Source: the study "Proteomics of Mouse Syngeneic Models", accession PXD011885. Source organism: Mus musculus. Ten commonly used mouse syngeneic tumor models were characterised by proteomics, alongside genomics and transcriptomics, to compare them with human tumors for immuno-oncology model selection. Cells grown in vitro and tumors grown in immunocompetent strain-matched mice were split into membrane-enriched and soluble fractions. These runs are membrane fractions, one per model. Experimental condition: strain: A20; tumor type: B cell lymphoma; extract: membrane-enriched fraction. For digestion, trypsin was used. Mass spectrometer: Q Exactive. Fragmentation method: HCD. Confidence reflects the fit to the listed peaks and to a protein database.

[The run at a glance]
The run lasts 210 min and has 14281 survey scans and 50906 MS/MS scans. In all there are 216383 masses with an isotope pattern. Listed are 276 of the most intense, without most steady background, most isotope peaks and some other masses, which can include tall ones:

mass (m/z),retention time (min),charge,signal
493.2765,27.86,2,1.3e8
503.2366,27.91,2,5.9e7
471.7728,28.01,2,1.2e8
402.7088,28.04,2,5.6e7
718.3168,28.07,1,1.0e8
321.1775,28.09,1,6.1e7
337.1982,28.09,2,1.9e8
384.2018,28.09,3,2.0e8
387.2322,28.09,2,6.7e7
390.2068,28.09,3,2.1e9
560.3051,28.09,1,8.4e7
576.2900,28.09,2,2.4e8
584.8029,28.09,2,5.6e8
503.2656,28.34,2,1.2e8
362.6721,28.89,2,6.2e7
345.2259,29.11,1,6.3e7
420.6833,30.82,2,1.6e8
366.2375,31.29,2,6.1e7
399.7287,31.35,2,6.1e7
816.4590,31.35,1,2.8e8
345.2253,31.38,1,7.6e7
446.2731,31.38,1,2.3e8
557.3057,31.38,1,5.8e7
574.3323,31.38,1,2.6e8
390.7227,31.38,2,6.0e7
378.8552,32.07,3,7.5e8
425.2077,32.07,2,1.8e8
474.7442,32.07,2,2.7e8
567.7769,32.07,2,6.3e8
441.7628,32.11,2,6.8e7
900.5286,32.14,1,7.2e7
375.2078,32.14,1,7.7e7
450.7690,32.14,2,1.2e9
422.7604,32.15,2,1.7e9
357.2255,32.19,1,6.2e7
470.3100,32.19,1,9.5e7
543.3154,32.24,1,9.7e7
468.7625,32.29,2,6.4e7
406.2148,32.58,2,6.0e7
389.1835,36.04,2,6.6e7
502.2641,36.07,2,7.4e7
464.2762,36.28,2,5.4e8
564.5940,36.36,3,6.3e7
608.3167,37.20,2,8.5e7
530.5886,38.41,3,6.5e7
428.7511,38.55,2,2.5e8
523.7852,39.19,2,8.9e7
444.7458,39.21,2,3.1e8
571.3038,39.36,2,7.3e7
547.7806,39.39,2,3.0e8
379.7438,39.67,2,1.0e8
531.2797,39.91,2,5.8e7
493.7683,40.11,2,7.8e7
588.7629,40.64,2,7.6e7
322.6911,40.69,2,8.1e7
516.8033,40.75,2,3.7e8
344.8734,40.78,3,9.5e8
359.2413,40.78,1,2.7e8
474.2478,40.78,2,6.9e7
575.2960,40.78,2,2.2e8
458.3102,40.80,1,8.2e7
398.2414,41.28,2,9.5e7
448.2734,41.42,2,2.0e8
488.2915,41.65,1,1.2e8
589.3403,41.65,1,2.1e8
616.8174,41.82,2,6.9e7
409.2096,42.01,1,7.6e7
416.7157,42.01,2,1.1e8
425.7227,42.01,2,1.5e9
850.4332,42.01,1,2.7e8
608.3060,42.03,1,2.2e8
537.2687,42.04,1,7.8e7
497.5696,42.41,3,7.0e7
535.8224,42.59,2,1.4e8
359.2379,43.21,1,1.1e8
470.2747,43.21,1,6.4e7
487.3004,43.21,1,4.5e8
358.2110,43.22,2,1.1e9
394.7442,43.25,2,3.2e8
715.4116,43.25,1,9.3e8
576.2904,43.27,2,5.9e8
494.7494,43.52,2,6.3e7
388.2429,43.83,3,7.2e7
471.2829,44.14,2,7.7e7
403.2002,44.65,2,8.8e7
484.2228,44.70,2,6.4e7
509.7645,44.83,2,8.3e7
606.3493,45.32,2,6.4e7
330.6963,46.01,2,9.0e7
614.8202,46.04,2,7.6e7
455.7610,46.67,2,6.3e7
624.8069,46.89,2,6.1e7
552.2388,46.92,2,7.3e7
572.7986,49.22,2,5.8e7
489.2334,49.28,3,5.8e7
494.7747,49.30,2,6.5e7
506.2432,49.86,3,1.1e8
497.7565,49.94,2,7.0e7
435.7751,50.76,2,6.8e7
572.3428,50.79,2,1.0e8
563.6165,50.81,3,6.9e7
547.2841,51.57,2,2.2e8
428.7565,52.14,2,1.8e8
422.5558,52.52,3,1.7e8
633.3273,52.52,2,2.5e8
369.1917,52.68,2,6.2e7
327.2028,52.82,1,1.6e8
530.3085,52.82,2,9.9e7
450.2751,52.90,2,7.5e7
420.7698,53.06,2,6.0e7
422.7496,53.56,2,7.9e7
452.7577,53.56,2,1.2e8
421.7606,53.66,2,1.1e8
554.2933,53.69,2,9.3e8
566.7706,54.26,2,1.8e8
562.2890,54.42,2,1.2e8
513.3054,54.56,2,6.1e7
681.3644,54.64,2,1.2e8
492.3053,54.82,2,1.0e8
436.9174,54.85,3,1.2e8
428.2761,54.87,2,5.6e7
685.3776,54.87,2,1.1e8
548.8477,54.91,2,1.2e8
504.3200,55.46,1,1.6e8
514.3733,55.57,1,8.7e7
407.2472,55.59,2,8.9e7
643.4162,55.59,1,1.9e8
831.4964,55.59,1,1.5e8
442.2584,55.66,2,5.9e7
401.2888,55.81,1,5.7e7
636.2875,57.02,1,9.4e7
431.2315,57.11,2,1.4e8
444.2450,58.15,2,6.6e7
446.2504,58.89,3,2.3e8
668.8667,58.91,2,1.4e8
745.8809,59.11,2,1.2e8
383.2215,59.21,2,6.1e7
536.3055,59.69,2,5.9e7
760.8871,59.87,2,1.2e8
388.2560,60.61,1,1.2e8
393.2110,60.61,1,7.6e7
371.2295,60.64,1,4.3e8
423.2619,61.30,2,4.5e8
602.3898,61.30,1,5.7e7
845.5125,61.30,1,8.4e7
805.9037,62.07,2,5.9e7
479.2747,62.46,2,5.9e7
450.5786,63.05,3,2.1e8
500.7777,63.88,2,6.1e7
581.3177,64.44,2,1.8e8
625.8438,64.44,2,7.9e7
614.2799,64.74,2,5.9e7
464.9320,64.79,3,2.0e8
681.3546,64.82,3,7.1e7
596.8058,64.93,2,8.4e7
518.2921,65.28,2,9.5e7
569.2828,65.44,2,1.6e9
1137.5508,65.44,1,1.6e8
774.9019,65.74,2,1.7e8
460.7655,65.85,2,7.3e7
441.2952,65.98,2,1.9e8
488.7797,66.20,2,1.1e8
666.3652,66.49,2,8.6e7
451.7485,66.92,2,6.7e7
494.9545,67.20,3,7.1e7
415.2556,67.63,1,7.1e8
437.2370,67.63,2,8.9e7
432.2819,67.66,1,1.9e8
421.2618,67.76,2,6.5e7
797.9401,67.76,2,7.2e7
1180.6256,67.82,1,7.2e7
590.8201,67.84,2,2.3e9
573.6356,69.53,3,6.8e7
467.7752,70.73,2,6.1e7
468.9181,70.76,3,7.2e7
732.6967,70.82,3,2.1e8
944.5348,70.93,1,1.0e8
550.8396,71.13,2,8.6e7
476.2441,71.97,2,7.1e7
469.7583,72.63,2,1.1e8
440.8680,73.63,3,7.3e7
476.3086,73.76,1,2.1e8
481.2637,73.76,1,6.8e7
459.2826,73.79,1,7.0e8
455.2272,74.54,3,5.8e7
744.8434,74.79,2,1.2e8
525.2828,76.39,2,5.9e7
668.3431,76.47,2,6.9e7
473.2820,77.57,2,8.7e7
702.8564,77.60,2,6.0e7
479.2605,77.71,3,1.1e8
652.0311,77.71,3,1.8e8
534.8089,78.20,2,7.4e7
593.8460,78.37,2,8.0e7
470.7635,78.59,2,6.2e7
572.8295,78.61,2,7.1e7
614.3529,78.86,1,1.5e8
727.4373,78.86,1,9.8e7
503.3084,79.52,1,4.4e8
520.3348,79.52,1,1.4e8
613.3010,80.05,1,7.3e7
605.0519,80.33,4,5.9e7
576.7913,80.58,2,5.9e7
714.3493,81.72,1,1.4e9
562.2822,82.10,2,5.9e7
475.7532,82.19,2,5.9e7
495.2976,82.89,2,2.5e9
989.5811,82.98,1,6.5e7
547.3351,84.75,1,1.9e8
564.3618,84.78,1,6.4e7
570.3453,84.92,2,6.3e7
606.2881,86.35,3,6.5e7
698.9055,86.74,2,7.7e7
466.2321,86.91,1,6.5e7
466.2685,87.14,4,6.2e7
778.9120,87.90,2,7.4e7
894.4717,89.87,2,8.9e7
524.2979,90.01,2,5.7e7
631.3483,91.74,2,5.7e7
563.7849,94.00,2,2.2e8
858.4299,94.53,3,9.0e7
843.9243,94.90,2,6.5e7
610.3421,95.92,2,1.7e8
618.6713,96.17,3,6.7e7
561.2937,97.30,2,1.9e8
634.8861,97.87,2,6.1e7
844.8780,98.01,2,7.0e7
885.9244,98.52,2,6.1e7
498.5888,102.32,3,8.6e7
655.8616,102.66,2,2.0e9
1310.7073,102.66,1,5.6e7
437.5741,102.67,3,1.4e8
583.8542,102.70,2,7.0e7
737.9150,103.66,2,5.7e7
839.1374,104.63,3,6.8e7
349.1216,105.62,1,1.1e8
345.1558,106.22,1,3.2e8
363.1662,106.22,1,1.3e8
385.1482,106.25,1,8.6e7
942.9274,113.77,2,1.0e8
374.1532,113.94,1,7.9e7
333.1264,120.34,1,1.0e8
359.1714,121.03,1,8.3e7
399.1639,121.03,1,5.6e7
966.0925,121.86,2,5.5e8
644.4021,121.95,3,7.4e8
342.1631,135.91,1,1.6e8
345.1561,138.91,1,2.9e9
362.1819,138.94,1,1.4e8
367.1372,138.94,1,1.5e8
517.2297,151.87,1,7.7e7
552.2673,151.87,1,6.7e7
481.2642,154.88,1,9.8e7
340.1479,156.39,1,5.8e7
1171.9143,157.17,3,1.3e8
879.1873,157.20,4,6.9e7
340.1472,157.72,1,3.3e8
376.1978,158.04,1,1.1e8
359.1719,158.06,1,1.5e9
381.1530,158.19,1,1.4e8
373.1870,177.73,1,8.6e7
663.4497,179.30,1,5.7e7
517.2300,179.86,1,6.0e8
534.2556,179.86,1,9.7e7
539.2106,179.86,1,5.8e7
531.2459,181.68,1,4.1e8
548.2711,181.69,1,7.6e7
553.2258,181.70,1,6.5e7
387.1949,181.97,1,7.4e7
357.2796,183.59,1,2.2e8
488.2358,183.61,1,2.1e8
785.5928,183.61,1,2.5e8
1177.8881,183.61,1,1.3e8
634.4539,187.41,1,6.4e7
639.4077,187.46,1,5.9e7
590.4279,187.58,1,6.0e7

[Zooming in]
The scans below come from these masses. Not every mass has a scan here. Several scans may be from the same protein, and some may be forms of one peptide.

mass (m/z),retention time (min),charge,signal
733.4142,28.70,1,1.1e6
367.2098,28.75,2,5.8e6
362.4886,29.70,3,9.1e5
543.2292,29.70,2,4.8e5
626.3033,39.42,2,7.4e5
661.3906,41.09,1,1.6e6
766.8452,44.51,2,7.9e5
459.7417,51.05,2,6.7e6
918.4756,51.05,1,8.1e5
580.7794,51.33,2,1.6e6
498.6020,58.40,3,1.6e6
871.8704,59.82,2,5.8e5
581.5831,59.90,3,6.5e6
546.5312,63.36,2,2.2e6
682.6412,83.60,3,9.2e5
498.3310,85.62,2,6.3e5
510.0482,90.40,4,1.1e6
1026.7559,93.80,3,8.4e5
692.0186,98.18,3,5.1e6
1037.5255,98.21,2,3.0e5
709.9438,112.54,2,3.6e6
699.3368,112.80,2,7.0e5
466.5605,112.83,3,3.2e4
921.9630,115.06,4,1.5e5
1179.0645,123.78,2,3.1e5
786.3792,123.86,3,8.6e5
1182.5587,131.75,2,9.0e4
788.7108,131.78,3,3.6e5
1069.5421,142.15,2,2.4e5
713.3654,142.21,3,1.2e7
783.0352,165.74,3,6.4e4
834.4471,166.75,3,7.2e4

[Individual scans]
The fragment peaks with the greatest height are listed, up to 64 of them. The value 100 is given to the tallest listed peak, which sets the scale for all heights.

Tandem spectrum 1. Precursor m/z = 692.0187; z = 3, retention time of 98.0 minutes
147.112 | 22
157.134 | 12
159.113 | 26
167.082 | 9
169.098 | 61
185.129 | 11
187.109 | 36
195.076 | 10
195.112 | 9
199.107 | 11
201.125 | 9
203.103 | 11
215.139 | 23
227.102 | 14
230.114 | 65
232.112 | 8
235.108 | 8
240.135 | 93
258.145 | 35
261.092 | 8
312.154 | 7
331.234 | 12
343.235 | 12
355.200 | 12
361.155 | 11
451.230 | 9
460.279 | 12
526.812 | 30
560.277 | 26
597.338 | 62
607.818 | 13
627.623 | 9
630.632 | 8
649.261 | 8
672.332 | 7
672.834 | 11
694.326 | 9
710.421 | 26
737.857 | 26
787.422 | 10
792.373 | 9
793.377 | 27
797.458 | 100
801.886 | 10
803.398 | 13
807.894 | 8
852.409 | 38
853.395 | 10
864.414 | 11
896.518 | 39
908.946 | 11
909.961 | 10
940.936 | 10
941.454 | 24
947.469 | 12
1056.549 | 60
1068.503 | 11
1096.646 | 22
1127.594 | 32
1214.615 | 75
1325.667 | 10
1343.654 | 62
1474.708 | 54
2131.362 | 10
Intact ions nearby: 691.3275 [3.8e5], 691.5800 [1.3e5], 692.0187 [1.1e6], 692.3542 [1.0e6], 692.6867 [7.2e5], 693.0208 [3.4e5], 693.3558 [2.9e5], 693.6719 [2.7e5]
Candidate: VSALTQMESAC(+57.02)VSIHEALK
Chance of being right: 0.99
Also possible: -
From: Transmembrane emp24 domain-containing protein 7 (Tmed7, D3YZZ5)
Annotated peaks: y1 at 147.112; int. AL-CO at 157.134; a2 at 159.113; b2-H2O at 169.098; int. AL at 185.129; b2 at 187.109; int. SI at 201.125; int. LT at 215.139; int. TQ at 230.114; b3-H2O at 240.135; b3 at 258.145; int. ME at 261.092; y3 at 331.234; int. TQM at 361.155; int. IHEA at 451.230; y4 at 460.279; y5 at 597.338; y11++ at 607.818; y12++ at 672.332; y12++ 13C at 672.834; y6 at 710.421; y13++ at 737.857; y14-NH3++ at 793.377; y7 at 797.458; y14++ at 801.886; b15++ at 807.894; y15++ at 852.409; y8 at 896.518; y16++ at 908.946; y9 at 1056.549; y10 at 1127.594; y11 at 1214.615; y12-H2O at 1325.667; y12 at 1343.654; y13 at 1474.708

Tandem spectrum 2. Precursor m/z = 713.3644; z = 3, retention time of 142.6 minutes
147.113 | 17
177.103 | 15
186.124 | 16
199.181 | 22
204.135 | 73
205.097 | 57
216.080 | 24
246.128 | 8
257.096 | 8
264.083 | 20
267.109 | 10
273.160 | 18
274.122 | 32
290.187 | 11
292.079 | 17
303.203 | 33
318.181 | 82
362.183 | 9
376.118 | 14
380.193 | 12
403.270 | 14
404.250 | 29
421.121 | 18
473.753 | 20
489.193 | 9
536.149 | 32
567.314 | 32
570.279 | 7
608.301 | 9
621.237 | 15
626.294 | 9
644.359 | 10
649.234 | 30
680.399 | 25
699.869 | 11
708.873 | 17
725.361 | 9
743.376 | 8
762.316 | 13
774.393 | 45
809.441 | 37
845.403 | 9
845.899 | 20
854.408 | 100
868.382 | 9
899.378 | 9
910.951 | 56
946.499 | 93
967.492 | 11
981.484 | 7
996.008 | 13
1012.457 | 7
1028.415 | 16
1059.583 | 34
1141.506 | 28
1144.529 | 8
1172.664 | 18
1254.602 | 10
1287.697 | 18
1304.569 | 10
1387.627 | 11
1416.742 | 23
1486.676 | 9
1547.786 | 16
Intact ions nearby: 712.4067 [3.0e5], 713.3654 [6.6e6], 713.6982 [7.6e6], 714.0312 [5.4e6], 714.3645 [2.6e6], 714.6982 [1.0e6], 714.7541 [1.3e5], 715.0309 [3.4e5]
Candidate: FGIIC(+57.02)MEDLIHEIYTVGK
Chance of being right: 0.99
Also possible: -
From: Large ribosomal subunit protein uL30 (Rpl7, P14148)
Annotated peaks: y1 at 147.113; a2 at 177.103; y2-H2O at 186.124; y2 at 204.135; b2 at 205.097; int. IC(+57.02)-CO at 246.128; int. C(+57.02)M-CO at 264.083; int. HE at 267.109; int. IC(+57.02) at 274.122; a3 at 290.187; int. C(+57.02)M at 292.079; y3 at 303.203; b3 at 318.181; int. IHE-H2O at 362.183; int. MED at 376.118; int. IHE at 380.193; y4 at 404.250; int. C(+57.02)ME at 421.121; y8++ at 473.753; int. C(+57.02)MED at 536.149; y5 at 567.314; y6 at 680.399; y12-H2O++ at 699.869; y12++ at 708.873; y13++ at 774.393; y7 at 809.441; y14-H2O++ at 845.403; y14-NH3++ at 845.899; y14++ at 854.408; y15++ at 910.951; y8 at 946.499; y16++ at 967.492; y17++ at 996.008; y9 at 1059.583; y10 at 1172.664; y11 at 1287.697; y12 at 1416.742; y13 at 1547.786

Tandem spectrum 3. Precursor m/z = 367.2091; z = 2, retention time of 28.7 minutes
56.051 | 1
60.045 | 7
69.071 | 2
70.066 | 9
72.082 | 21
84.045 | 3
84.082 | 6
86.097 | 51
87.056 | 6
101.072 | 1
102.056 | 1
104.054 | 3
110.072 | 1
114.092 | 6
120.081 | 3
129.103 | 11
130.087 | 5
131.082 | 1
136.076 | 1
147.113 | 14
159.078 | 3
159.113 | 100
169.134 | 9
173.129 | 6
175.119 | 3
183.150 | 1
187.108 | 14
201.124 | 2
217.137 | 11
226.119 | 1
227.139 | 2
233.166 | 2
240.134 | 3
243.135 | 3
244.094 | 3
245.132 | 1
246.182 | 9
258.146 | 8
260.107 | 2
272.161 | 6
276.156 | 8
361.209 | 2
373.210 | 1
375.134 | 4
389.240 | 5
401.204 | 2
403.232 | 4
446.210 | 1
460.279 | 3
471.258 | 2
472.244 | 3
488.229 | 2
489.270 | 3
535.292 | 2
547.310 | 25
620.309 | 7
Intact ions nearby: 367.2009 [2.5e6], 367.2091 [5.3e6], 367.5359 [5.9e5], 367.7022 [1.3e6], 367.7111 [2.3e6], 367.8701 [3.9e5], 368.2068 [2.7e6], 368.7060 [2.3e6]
Candidate: SVSALEK
Chance of being right: 0.99
Also possible: -
From: MLV-related proviral Env polyprotein (P10404)
Annotated peaks: a1 at 60.045; imm V at 72.082; imm E-H2O at 84.045; imm K-NH3 at 84.082; imm L/I at 86.097; imm E at 102.056; y1-H2O at 129.103; y1-NH3 at 130.087; int. SA-CO at 131.082; y1 at 147.113; int. SA at 159.078; a2 at 159.113; b2 at 187.108; int. LE at 243.135; y2-H2O at 258.146; int. SAL at 272.161; y2 at 276.156; y3 at 389.240; int. SALE at 401.204; y4 at 460.279; y5 at 547.310

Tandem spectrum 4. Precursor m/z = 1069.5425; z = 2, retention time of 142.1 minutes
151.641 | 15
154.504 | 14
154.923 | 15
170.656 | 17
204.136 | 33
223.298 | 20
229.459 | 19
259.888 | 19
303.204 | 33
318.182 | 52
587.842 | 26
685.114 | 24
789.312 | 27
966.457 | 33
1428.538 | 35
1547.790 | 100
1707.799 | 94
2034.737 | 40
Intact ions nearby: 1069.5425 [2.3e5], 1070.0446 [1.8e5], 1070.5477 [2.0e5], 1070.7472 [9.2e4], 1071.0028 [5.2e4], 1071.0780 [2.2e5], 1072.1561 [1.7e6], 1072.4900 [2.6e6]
Same neutral mass as scan 2, at another charge and at about the same time. Recurring here: that scan's b3, y2, y3 and y13.
Candidate: FGIIC(+57.02)MEDLIHEIYTVGK
Chance of being right: 0.90
Also possible: -
From: Large ribosomal subunit protein uL30 (Rpl7, P14148)
Annotated peaks: y2 at 204.136; y3 at 303.204; b3 at 318.182; y13 at 1547.790; y14 at 1707.799

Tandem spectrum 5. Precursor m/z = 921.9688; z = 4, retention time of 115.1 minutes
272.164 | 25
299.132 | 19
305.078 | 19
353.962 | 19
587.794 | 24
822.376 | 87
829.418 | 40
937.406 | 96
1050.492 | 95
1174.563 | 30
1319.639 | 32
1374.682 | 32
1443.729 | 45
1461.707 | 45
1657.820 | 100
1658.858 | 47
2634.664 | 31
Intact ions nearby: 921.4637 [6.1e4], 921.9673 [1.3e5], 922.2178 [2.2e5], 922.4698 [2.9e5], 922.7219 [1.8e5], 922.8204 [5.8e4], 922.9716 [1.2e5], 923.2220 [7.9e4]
Candidate: LASPSGSTSSGLEVVAPEVTSAPVSGPGILDDSATIC(+57.02)R
Chance of being right: 0.60
Also possible: -
From: Transcription intermediary factor 1-beta (Trim28, Q62318), if the peptide is right
Annotated peaks: b3 at 272.164; y7 at 822.376; y16++ at 829.418; y8 at 937.406; y9 at 1050.492; b13 at 1174.563; y13 at 1374.682; b16 at 1443.729; y14 at 1461.707; y16 at 1657.820

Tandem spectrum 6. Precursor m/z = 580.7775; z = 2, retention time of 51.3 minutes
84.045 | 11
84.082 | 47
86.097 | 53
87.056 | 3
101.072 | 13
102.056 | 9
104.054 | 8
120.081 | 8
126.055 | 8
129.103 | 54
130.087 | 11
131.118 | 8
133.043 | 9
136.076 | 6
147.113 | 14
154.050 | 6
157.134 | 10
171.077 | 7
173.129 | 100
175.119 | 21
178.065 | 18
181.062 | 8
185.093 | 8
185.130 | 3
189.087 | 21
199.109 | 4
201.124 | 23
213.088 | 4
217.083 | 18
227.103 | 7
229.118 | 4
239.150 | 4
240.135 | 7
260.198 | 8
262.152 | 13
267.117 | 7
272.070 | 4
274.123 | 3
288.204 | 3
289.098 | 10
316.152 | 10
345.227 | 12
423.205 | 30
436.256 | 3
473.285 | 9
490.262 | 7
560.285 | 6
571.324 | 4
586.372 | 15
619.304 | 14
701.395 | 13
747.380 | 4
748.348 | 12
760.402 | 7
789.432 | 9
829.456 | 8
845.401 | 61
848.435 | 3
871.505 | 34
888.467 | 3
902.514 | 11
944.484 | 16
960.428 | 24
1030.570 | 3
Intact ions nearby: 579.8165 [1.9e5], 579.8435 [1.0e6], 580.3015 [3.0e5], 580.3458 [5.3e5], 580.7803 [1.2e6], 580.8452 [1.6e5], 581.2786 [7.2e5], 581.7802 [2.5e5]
Candidate: SIDPEEVESR
Chance of being right: 0.99
Also possible: -
From: MLV-related proviral Env polyprotein (P10404) (or a close relative)
Annotated peaks: imm E-H2O at 84.045; imm L/I at 86.097; imm E at 102.056; a2 at 173.129; y1 at 175.119; int. DP-CO at 185.093; int. ES-CO at 189.087; int. PE-CO at 199.109; b2 at 201.124; int. DP at 213.088; int. ES at 217.083; int. PE at 227.103; int. ID at 229.118; y2 at 262.152; b3 at 316.152; y7++ at 423.205; y4 at 490.262; y5 at 619.304; y6 at 748.348; y7 at 845.401; y8 at 960.428

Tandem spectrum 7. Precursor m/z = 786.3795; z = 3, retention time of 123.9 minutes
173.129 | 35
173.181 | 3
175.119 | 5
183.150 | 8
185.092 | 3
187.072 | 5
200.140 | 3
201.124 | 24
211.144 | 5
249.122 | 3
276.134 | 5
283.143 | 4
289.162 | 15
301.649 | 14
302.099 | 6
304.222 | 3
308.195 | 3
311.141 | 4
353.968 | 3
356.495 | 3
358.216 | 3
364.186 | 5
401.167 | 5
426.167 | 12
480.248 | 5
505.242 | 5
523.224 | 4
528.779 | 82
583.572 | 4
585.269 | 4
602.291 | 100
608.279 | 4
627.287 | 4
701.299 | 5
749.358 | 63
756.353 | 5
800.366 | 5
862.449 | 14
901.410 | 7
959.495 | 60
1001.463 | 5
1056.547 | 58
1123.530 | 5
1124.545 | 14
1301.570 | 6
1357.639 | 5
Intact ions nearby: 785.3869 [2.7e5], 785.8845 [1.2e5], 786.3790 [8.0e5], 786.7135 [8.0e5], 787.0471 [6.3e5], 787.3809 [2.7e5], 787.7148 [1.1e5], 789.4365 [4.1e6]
Candidate: TVYFDFQVGEDPPLFPSENR
Chance of being right: 0.99
Also possible: -
From: Transmembrane emp24 domain-containing protein 7 (Tmed7, D3YZZ5)
Annotated peaks: a2 at 173.129; y1 at 175.119; int. PL-CO at 183.150; int. PS at 185.092; int. GE at 187.072; b2 at 201.124; int. PL at 211.144; int. FQ at 276.134; int. YF-CO at 283.143; y2 at 289.162; y5++ at 301.649; int. GED at 302.099; int. PPL at 308.195; int. YF at 311.141; int. PLF at 358.216; b3 at 364.186; int. VGED at 401.167; int. YFD at 426.167; y8++ at 480.248; y4 at 505.242; y9++ at 528.779; y5-NH3 at 585.269; y5 at 602.291; y6 at 749.358; y7 at 862.449; b7 at 901.410; y8 at 959.495; y9 at 1056.547; b11 at 1301.570; y12 at 1357.639

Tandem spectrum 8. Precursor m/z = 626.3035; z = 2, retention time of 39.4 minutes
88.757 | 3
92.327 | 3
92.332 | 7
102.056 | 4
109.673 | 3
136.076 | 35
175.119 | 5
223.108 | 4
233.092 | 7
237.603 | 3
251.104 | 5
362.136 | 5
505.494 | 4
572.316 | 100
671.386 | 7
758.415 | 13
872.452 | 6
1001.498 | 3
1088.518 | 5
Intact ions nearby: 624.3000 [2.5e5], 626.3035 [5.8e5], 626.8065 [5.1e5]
Candidate: YSENSVPATQR
Chance of being right: 0.99
Also possible: -
From: Gene model 561, (NCBI) (Smim26, Q3V460)
Annotated peaks: imm E at 102.056; imm Y at 136.076; y1 at 175.119; a2 at 223.108; b2-H2O at 233.092; b2 at 251.104; b3-H2O at 362.136; y5 at 572.316; y6 at 671.386; y7 at 758.415; y8 at 872.452; y9 at 1001.498; y10 at 1088.518

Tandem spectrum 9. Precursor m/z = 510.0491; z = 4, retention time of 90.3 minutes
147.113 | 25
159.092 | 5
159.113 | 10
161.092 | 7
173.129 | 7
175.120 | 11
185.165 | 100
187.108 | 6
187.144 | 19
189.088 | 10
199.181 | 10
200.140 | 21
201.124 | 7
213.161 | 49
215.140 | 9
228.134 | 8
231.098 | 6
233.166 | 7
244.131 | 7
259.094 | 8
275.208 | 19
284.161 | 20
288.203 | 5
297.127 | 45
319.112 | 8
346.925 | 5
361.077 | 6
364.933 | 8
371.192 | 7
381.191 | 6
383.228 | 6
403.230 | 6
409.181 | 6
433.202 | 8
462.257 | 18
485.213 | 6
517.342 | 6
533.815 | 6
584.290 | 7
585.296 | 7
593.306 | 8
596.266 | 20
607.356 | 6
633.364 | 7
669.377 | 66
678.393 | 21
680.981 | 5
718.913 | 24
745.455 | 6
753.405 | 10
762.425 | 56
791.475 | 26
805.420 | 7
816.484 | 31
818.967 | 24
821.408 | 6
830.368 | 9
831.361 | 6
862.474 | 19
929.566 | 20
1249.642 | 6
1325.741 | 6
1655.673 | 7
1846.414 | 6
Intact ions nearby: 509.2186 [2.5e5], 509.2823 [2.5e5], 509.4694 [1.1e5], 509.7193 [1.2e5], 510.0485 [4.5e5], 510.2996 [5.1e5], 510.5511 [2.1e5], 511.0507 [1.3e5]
Candidate: VISTLSVGVDHLALDEIKK
Chance of being right: 0.99
Also possible: -
From: Glyoxylate reductase/hydroxypyruvate reductase (Grhpr, Q91Z53)
Annotated peaks: y1 at 147.113; int. SV-CO at 159.113; int. ST-CO at 161.092; int. IS-CO at 173.129; a2 at 185.165; int. SV at 187.108; int. TL-CO at 187.144; int. ST at 189.088; int. IS at 201.124; b2 at 213.161; int. TL at 215.140; int. SVG at 244.131; y2 at 275.208; int. VGVD at 371.192; b4-H2O at 383.228; int. GVDH at 409.181; y4 at 517.342; y9++ at 533.815; y12++ at 669.377; y13++ at 718.913; y6 at 745.455; y14++ at 762.425; y7 at 816.484; y15++ at 818.967; y8 at 929.566
Likely interfering peptide: C(+57.02)PQVVISFYEER, charge 3, m/z 509.58; its peaks: y1 at 175.120; y3 at 433.202; b5 at 584.290; y4 at 596.266; y6 at 830.368

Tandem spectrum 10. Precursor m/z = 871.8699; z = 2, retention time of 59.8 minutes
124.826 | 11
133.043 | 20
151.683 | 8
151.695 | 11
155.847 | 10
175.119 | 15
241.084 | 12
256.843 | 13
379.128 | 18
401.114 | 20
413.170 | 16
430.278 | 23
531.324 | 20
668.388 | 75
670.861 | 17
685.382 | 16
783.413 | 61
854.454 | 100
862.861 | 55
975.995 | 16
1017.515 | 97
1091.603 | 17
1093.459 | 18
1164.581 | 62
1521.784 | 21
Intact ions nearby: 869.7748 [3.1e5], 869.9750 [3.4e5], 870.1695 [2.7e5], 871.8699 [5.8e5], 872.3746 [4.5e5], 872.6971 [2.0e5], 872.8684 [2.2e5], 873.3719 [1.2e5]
Candidate: EEC(+57.02)C(+57.02)FYADHTGVVR
Chance of being right: 0.99
Also possible: -
From: MLV-related proviral Env polyprotein (P10404)
Annotated peaks: imm C(cam) at 133.043; y1 at 175.119; b2-H2O at 241.084; b3-H2O at 401.114; y4 at 430.278; y5 at 531.324; y6 at 668.388; y7 at 783.413; y8 at 854.454; p-H2O++ at 862.861; y9 at 1017.515; y10 at 1164.581

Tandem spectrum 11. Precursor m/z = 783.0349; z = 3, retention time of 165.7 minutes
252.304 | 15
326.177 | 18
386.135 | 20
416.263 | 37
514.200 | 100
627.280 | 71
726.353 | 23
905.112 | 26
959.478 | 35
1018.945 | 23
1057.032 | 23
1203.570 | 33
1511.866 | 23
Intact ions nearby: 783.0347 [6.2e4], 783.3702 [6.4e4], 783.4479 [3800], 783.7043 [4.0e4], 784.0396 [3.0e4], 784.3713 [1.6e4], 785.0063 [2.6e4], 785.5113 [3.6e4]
Candidate: C(+39.99)LEQLVFGDVEDDEDALLQR
Chance of being right: 0.40
Also possible: -
From: U3 small nucleolar RNA-associated protein 18 homolog (Utp18, Q5SSI6), if the peptide is right
Annotated peaks: b3 at 386.135; y3 at 416.263; b4 at 514.200; b5 at 627.280; b6 at 726.353; y8 at 959.478; y10 at 1203.570

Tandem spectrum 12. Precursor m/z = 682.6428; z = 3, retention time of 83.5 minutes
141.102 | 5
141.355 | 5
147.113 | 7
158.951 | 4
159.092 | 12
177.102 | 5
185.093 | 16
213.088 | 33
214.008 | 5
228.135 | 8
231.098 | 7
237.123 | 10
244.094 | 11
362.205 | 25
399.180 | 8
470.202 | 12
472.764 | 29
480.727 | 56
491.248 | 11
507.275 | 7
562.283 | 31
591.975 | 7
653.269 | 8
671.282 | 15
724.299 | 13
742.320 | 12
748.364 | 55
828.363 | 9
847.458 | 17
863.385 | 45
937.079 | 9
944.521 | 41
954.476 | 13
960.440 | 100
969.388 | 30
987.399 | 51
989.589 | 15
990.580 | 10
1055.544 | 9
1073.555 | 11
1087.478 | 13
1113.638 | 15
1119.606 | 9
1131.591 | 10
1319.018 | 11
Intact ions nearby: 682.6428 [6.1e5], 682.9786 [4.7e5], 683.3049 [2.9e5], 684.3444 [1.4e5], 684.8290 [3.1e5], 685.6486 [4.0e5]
Candidate: EEFQHAMGGVPDWAEAGSK
Chance of being right: 0.99
Also possible: -
From: U3 small nucleolar RNA-associated protein 18 homolog (Utp18, Q5SSI6)
Annotated peaks: y1 at 147.113; imm W at 159.092; int. PD-CO at 185.093; int. PD at 213.088; a2 at 231.098; y5-H2O++ at 237.123; y4 at 362.205; int. PDWA at 470.202; y9++ at 480.727; y5 at 491.248; y6 at 562.283; b5-H2O at 653.269; b5 at 671.282; b6-H2O at 724.299; b6 at 742.320; y7 at 748.364; y8 at 863.385; y9 at 960.440; b9-H2O at 969.388; b9 at 987.399

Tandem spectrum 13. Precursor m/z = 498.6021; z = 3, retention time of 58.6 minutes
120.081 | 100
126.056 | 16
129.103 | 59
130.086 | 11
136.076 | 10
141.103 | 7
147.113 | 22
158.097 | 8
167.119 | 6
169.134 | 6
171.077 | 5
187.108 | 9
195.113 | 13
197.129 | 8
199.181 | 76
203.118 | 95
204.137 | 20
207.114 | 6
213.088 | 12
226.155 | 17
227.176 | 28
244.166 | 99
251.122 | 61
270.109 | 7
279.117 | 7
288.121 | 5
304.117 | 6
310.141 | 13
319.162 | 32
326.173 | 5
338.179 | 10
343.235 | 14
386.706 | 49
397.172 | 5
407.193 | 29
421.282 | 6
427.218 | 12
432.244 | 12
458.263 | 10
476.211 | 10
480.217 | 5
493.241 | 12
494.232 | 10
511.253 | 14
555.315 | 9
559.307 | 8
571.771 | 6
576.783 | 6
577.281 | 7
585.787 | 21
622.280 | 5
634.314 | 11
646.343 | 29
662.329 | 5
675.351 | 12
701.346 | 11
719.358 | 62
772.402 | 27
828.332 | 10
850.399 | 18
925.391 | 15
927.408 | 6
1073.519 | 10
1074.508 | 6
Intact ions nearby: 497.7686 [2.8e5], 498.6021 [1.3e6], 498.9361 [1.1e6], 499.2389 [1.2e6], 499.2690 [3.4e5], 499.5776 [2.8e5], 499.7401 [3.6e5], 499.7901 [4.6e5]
Candidate: ILPPPDSQSTDVPK
Chance of being right: 0.75
Also possible: -
Annotated peaks: y1-H2O at 129.103; y1-NH3 at 130.086; y1 at 147.113; a2 at 199.181; y2-H2O at 226.155; b2 at 227.176; y2 at 244.166; int. STD at 304.117; int. PPD at 310.141; y3 at 343.235; int. PPDS at 397.172; int. PPPD at 407.193; b4 at 421.282; y4 at 458.263; y9-NH3++ at 480.217; y5 at 559.307; y11-H2O++ at 576.783; y11-H2O++ 13C at 577.281; y11++ at 585.787; y12++ at 634.314; y6 at 646.343; y10 at 1073.519

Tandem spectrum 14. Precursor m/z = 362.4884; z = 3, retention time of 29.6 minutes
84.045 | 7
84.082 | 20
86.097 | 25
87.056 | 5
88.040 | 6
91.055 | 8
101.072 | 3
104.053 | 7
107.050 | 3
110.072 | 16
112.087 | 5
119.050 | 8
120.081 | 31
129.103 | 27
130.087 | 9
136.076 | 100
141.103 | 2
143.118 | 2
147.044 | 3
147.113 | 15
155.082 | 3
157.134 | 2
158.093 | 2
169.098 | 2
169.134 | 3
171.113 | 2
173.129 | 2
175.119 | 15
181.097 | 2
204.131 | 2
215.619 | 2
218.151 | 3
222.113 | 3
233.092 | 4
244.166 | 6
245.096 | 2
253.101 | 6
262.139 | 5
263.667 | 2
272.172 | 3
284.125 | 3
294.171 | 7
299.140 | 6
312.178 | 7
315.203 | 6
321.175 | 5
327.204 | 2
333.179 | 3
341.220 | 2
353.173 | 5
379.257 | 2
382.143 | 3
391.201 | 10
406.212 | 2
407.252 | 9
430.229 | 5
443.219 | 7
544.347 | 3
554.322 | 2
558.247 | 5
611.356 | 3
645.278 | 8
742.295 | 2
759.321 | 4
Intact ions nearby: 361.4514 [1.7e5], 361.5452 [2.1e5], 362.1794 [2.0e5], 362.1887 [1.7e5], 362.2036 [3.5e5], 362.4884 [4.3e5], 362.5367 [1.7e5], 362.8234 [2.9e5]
Candidate: YYNSDMHR
Chance of being right: 0.99
Also possible: -
From: Spermidine synthase (Srm, Q64674)
Annotated peaks: imm N at 87.056; imm D at 88.040; imm M at 104.053; imm H at 110.072; imm R-NH3 at 112.087; imm Y at 136.076; y1-NH3 at 158.093; y1 at 175.119; y3++ at 222.113; a2 at 299.140; y2 at 312.178; y3 at 443.219; y4 at 558.247; y5 at 645.278; y6-NH3 at 742.295; y6 at 759.321

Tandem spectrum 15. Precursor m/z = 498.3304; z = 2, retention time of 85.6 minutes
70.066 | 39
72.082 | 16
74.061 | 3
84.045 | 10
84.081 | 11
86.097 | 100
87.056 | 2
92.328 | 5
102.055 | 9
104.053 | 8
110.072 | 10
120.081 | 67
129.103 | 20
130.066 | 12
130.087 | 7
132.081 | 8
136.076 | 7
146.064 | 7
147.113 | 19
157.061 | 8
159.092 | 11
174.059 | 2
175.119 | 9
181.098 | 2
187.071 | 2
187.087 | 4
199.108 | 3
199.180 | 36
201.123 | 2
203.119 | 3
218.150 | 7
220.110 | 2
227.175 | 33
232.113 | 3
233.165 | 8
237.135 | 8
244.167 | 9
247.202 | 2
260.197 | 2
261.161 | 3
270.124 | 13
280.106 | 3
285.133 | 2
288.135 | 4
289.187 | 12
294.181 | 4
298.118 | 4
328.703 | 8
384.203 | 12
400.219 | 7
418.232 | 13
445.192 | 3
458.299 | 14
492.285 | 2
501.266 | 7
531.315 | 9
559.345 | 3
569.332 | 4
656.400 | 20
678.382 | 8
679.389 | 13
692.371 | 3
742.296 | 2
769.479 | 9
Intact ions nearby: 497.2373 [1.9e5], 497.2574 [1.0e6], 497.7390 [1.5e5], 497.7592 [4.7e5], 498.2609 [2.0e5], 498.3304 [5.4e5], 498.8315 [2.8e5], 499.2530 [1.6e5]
Candidate: LLLPTPTIK
Chance of being right: 0.90
Also possible: -
From: Cell division cycle and apoptosis regulator protein 1 (Ccar1, Q8CH18)
Annotated peaks: imm P at 70.066; imm T at 74.061; imm K-NH3 at 84.081; imm L/I at 86.097; y1-H2O at 129.103; y1-NH3 at 130.087; y1 at 147.113; int. PT-H2O at 181.098; int. PT at 199.108; a2 at 199.180; b2 at 227.175; y2 at 260.197; y6++ at 328.703; y4 at 458.299; y5 at 559.345; y6 at 656.400; y7 at 769.479

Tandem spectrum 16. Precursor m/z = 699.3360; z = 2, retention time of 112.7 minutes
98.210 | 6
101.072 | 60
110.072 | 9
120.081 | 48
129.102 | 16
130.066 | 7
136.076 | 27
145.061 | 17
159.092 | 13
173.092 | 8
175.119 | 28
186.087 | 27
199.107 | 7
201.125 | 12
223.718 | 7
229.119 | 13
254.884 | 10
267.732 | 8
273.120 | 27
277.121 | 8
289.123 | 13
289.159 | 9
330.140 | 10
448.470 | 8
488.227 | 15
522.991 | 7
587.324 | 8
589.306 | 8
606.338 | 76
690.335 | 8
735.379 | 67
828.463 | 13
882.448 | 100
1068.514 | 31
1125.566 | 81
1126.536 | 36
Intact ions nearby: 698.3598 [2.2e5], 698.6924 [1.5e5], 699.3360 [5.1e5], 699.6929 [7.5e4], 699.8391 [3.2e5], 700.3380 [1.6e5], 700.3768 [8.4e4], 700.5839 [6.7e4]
Candidate: SGQGWFEGLFNR
Chance of being right: 0.99
Also possible: -
From: MLV-related proviral Env polyprotein (P10404) (or a close relative)
Annotated peaks: imm Q at 101.072; imm F at 120.081; b2 at 145.061; imm W at 159.092; y1 at 175.119; int. GQ at 186.087; b3 at 273.120; int. FE at 277.121; y2 at 289.159; b4 at 330.140; y5-NH3 at 589.306; y5 at 606.338; p-H2O++ at 690.335; y6 at 735.379; y7 at 882.448

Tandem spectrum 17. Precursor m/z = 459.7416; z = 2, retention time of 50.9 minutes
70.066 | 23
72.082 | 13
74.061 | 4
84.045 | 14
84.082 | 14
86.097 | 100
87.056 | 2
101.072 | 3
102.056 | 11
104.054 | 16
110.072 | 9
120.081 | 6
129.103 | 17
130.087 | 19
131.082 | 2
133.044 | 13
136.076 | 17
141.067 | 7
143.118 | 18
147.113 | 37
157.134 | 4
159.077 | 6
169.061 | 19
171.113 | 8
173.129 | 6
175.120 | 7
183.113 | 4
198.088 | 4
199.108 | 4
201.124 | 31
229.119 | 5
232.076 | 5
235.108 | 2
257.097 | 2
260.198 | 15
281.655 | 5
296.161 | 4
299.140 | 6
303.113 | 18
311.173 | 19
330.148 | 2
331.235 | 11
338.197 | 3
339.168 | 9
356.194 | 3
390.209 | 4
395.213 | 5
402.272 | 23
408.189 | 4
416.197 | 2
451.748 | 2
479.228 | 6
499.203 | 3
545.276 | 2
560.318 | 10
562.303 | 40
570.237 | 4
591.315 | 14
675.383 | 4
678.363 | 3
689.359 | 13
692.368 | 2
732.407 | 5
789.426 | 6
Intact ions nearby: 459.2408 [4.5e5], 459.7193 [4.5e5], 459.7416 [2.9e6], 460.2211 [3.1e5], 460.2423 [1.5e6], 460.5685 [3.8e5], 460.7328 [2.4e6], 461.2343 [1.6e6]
Candidate: EGGLC(+57.02)AALK
Chance of being right: 0.99
Also possible: -
From: MLV-related proviral Env polyprotein (P10404) (or a close relative)
Annotated peaks: imm E-H2O at 84.045; imm K-NH3 at 84.082; imm L/I at 86.097; a1 at 102.056; y1-H2O at 129.103; y1-NH3 at 130.087; imm C(cam) at 133.044; int. GL-CO at 143.118; y1 at 147.113; a2 at 159.077; b2-H2O at 169.061; int. GL at 171.113; int. C(+57.02)A at 232.076; y2 at 260.198; y5++ at 281.655; int. C(+57.02)AA at 303.113; y3 at 331.235; y6++ at 338.197; b4-H2O at 339.168; y4 at 402.272; int. LC(+57.02)AA at 416.197; b5-H2O at 499.203; y5-NH3 at 545.276; y5 at 562.303; b6-H2O at 570.237; y6 at 675.383; y7 at 732.407; y8 at 789.426

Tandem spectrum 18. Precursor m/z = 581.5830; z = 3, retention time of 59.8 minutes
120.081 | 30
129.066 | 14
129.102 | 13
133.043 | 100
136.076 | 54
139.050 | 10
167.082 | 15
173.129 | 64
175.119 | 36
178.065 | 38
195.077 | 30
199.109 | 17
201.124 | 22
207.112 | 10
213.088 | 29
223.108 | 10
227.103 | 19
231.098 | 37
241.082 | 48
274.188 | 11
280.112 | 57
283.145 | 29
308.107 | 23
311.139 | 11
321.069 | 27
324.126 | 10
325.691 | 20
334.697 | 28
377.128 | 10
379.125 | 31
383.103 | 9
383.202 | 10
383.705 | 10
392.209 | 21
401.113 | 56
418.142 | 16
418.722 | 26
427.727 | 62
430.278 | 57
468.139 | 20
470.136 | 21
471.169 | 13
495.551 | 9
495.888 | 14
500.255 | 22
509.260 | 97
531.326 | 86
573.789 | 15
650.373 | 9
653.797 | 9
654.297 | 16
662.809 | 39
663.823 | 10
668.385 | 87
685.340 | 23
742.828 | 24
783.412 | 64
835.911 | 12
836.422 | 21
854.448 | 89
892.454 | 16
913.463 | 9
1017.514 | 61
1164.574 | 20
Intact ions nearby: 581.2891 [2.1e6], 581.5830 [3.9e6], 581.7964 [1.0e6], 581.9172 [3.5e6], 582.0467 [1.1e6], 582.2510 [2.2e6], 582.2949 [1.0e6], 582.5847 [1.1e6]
Same neutral mass as scan 10, in a different charge state and at about the same time. Shared peaks include scan 10's y1, y4, y5, y6, y7, y8, y9 and y10.
Candidate: EEC(+57.02)C(+57.02)FYADHTGVVR
Chance of being right: 0.99
Also possible: -
From: MLV-related proviral Env polyprotein (P10404)
Annotated peaks: imm F at 120.081; imm C(cam) at 133.043; imm Y at 136.076; y1 at 175.119; a2 at 231.098; b2-H2O at 241.082; y2 at 274.188; int. C(+57.02)F-CO at 280.112; int. FY-CO at 283.145; int. C(+57.02)F at 308.107; int. FY at 311.139; int. C(+57.02)C(+57.02) at 321.069; y6-H2O++ at 325.691; y6++ at 334.697; y7-H2O++ at 383.202; y7++ at 392.209; b3-H2O at 401.113; y8-H2O++ at 418.722; y8++ at 427.727; y4 at 430.278; int. C(+57.02)C(+57.02)F at 468.139; int. C(+57.02)FY at 471.169; y12+++ at 495.551; y12+++ 13C at 495.888; y9-H2O++ at 500.255; y9++ at 509.260; y5 at 531.326; y10-H2O++ at 573.789; y6-H2O at 650.373; y11-NH3++ at 654.297; y11++ at 662.809; y6 at 668.385; y12++ at 742.828; y7 at 783.412; y8 at 854.448; y9 at 1017.514; y10 at 1164.574

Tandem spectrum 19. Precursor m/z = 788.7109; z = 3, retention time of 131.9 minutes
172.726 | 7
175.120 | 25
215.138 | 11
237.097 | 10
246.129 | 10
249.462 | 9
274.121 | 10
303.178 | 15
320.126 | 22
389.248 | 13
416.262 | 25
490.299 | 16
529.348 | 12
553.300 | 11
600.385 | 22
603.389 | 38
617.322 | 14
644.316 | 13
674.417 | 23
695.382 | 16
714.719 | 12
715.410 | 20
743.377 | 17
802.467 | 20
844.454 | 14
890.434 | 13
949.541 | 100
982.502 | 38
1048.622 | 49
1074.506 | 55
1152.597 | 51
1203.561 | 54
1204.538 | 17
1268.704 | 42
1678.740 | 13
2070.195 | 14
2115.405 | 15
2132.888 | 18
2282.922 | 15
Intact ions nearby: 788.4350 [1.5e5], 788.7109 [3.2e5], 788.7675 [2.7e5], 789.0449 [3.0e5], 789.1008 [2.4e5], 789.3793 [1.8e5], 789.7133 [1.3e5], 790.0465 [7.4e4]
Candidate: C(+57.02)LEQLVFGDVEDDEDALLQR
Chance of being right: 0.99
Also possible: -
From: U3 small nucleolar RNA-associated protein 18 homolog (Utp18, Q5SSI6)
Annotated peaks: y1 at 175.120; a2 at 246.129; b2 at 274.121; y2 at 303.178; int. FGD at 320.126; y3 at 416.262; y4 at 529.348; y5 at 600.385; b5 at 644.316; y6 at 715.410; b6 at 743.377; y7 at 844.454; y9 at 1074.506; y10 at 1203.561
Likely interfering peptide: LRDPAAAASELGYVFQAITLTR, charge 3, m/z 788.43; its peaks: y3 at 389.248; y4 at 490.299; y6 at 674.417; b7 at 695.382; b10 at 982.502; y9 at 1048.622; b12 at 1152.597; y11 at 1268.704

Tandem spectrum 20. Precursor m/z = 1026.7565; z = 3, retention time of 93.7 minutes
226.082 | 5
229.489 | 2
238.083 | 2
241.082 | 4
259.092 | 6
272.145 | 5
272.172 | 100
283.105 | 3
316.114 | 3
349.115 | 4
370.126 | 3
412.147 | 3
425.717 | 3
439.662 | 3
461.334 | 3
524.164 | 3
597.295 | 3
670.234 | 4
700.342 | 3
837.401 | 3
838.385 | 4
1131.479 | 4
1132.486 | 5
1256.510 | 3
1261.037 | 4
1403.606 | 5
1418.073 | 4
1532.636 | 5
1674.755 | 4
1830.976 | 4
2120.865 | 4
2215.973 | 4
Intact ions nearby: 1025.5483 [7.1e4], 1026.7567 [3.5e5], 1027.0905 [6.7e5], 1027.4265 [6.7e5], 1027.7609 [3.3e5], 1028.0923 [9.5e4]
Candidate: ENGEEEEEEEAEFGEEDLFHQQGDPR
Chance of being right: 0.60
Also possible: -
From: Lamin-B2 (Lmnb2, P21619), if the peptide is right
Annotated peaks: b2-H2O at 226.082; int. EE-H2O at 241.082; int. EE at 259.092; y2 at 272.172; b3-H2O at 283.105; int. GEE at 316.114; b4-H2O at 412.147; b6-H2O at 670.234; y6 at 700.342; y7 at 837.401; y19++ at 1131.479; y24++ at 1418.073; y14 at 1674.755

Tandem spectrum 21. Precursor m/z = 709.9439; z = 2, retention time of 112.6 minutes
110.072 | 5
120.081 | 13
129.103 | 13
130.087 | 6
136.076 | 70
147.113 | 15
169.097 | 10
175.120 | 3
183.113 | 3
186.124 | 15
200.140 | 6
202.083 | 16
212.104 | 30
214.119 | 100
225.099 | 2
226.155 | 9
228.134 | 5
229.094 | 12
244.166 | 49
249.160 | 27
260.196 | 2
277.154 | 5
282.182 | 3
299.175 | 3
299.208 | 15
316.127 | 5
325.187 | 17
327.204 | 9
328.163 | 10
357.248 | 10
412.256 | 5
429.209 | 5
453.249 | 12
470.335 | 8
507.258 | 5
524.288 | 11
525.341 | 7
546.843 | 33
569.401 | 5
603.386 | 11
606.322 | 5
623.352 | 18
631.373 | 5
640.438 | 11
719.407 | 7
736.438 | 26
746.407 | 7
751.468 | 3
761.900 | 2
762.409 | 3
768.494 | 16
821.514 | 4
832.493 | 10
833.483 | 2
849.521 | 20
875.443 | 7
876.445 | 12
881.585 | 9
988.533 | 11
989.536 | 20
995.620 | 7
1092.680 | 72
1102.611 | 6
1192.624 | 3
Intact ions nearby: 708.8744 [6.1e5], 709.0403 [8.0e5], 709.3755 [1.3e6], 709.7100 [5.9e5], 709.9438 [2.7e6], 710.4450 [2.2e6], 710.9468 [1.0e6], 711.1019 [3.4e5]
Candidate: unknown
Part of the spectrum fits: NSNILEDLETLR, charge 2, m/z 708.87; its peaks: y1 at 175.120; b2 at 202.083; b3 at 316.127; b4 at 429.209; y5 at 631.373; y6 at 746.407; y7 at 875.443; y8 at 988.533

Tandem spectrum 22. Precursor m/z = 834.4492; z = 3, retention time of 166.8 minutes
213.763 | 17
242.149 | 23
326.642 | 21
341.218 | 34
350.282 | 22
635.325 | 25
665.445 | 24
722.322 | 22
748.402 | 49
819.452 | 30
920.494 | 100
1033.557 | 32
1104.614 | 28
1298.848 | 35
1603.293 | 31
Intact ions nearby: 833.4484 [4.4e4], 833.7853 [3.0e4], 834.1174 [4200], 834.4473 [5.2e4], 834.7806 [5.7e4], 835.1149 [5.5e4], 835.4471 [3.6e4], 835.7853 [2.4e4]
Candidate: LQVIQC(+57.02)IDVAEQALTALEMLSR
Chance of being right: 0.90
Also possible: -
From: E3 ubiquitin-protein ligase TRIP12 (Trip12, G5E870)
Annotated peaks: b2 at 242.149; b3 at 341.218; y5 at 635.325; y6 at 748.402; y7 at 819.452; y8 at 920.494; y9 at 1033.557; y10 at 1104.614

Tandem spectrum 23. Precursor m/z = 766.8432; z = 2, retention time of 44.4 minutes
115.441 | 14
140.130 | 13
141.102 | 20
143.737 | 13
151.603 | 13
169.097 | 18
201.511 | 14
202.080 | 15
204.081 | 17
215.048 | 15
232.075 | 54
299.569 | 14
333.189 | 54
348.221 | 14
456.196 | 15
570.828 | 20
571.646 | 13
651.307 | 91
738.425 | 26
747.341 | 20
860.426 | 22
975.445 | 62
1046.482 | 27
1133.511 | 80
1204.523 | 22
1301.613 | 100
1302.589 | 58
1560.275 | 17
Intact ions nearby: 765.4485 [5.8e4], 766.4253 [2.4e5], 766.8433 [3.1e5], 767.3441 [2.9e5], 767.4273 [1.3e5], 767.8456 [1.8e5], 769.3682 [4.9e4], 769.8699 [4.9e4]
Candidate: AEQDITNLDSQSPD
Chance of being right: 0.50
Also possible: -
From: Protein BNIP5 (Bnip5, Q8CC96), if the peptide is right
Annotated peaks: y11 at 1204.523; b12 at 1302.589

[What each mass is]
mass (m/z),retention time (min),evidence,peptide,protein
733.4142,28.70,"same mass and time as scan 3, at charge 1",SVSALEK,MLV-related proviral Env polyprotein (P10404)
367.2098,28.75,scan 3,SVSALEK,MLV-related proviral Env polyprotein (P10404)
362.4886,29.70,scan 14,YYNSDMHR,Srm
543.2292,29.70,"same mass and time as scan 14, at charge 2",YYNSDMHR,Srm
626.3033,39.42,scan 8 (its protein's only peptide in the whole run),YSENSVPATQR,Smim26 (rests on one peptide)
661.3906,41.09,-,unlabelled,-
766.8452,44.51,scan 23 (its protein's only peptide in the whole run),AEQDITNLDSQSPD (uncertain),"Bnip5, if the peptide is right (rests on one peptide)"
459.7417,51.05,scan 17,EGGLC(+57.02)AALK,MLV-related proviral Env polyprotein (P10404) (or a close relative)
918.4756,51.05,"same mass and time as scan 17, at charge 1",EGGLC(+57.02)AALK,MLV-related proviral Env polyprotein (P10404) (or a close relative)
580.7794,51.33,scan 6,SIDPEEVESR,MLV-related proviral Env polyprotein (P10404) (or a close relative)
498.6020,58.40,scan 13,ILPPPDSQSTDVPK (uncertain),-
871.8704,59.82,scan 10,EEC(+57.02)C(+57.02)FYADHTGVVR,MLV-related proviral Env polyprotein (P10404)
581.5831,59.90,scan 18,EEC(+57.02)C(+57.02)FYADHTGVVR,MLV-related proviral Env polyprotein (P10404)
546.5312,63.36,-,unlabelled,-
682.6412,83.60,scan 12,EEFQHAMGGVPDWAEAGSK,Utp18
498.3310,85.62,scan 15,LLLPTPTIK,Ccar1
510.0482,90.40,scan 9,VISTLSVGVDHLALDEIKK,Grhpr
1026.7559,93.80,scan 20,ENGEEEEEEEAEFGEEDLFHQQGDPR (uncertain),"Lmnb2, if the peptide is right"
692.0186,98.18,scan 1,VSALTQMESAC(+57.02)VSIHEALK,Tmed7
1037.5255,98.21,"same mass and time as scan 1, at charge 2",VSALTQMESAC(+57.02)VSIHEALK,Tmed7
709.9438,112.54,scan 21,unlabelled,-
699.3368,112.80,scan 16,SGQGWFEGLFNR,MLV-related proviral Env polyprotein (P10404) (or a close relative)
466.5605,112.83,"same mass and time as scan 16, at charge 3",SGQGWFEGLFNR,MLV-related proviral Env polyprotein (P10404) (or a close relative)
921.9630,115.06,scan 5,LASPSGSTSSGLEVVAPEVTSAPVSGPGILDDSATIC(+57.02)R (uncertain),"Trim28, if the peptide is right"
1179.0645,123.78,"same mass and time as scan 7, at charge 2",TVYFDFQVGEDPPLFPSENR,Tmed7
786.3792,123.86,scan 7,TVYFDFQVGEDPPLFPSENR,Tmed7
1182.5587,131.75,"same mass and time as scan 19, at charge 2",C(+57.02)LEQLVFGDVEDDEDALLQR,Utp18
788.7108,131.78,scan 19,C(+57.02)LEQLVFGDVEDDEDALLQR,Utp18
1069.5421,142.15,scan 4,FGIIC(+57.02)MEDLIHEIYTVGK,Rpl7
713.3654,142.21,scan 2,FGIIC(+57.02)MEDLIHEIYTVGK,Rpl7
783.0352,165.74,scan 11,C(+39.99)LEQLVFGDVEDDEDALLQR (only a guess),"Utp18, if the peptide is right"
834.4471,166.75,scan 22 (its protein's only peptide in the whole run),LQVIQC(+57.02)IDVAEQALTALEMLSR,Trip12 (rests on one peptide)

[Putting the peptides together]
- Scans 1 and 7: 2 peptides of Transmembrane emp24 domain-containing protein 7 (Tmed7, D3YZZ5). These scans cover residues 121-159 of its 224 residues.
- Scans 3, 6, 10, 16, 17 and 18: 5 peptides of MLV-related proviral Env polyprotein (P10404). These scans cover residues 493-499, 522-544, 563-574 and 631-640 of its 641 residues. 3 of the peptides could also come from a close relative.
- Scans 12 and 19: 2 peptides of U3 small nucleolar RNA-associated protein 18 homolog (Utp18, Q5SSI6). These scans cover residues 84-103 and 179-197 of its 552 residues. Scan 11 may belong here too.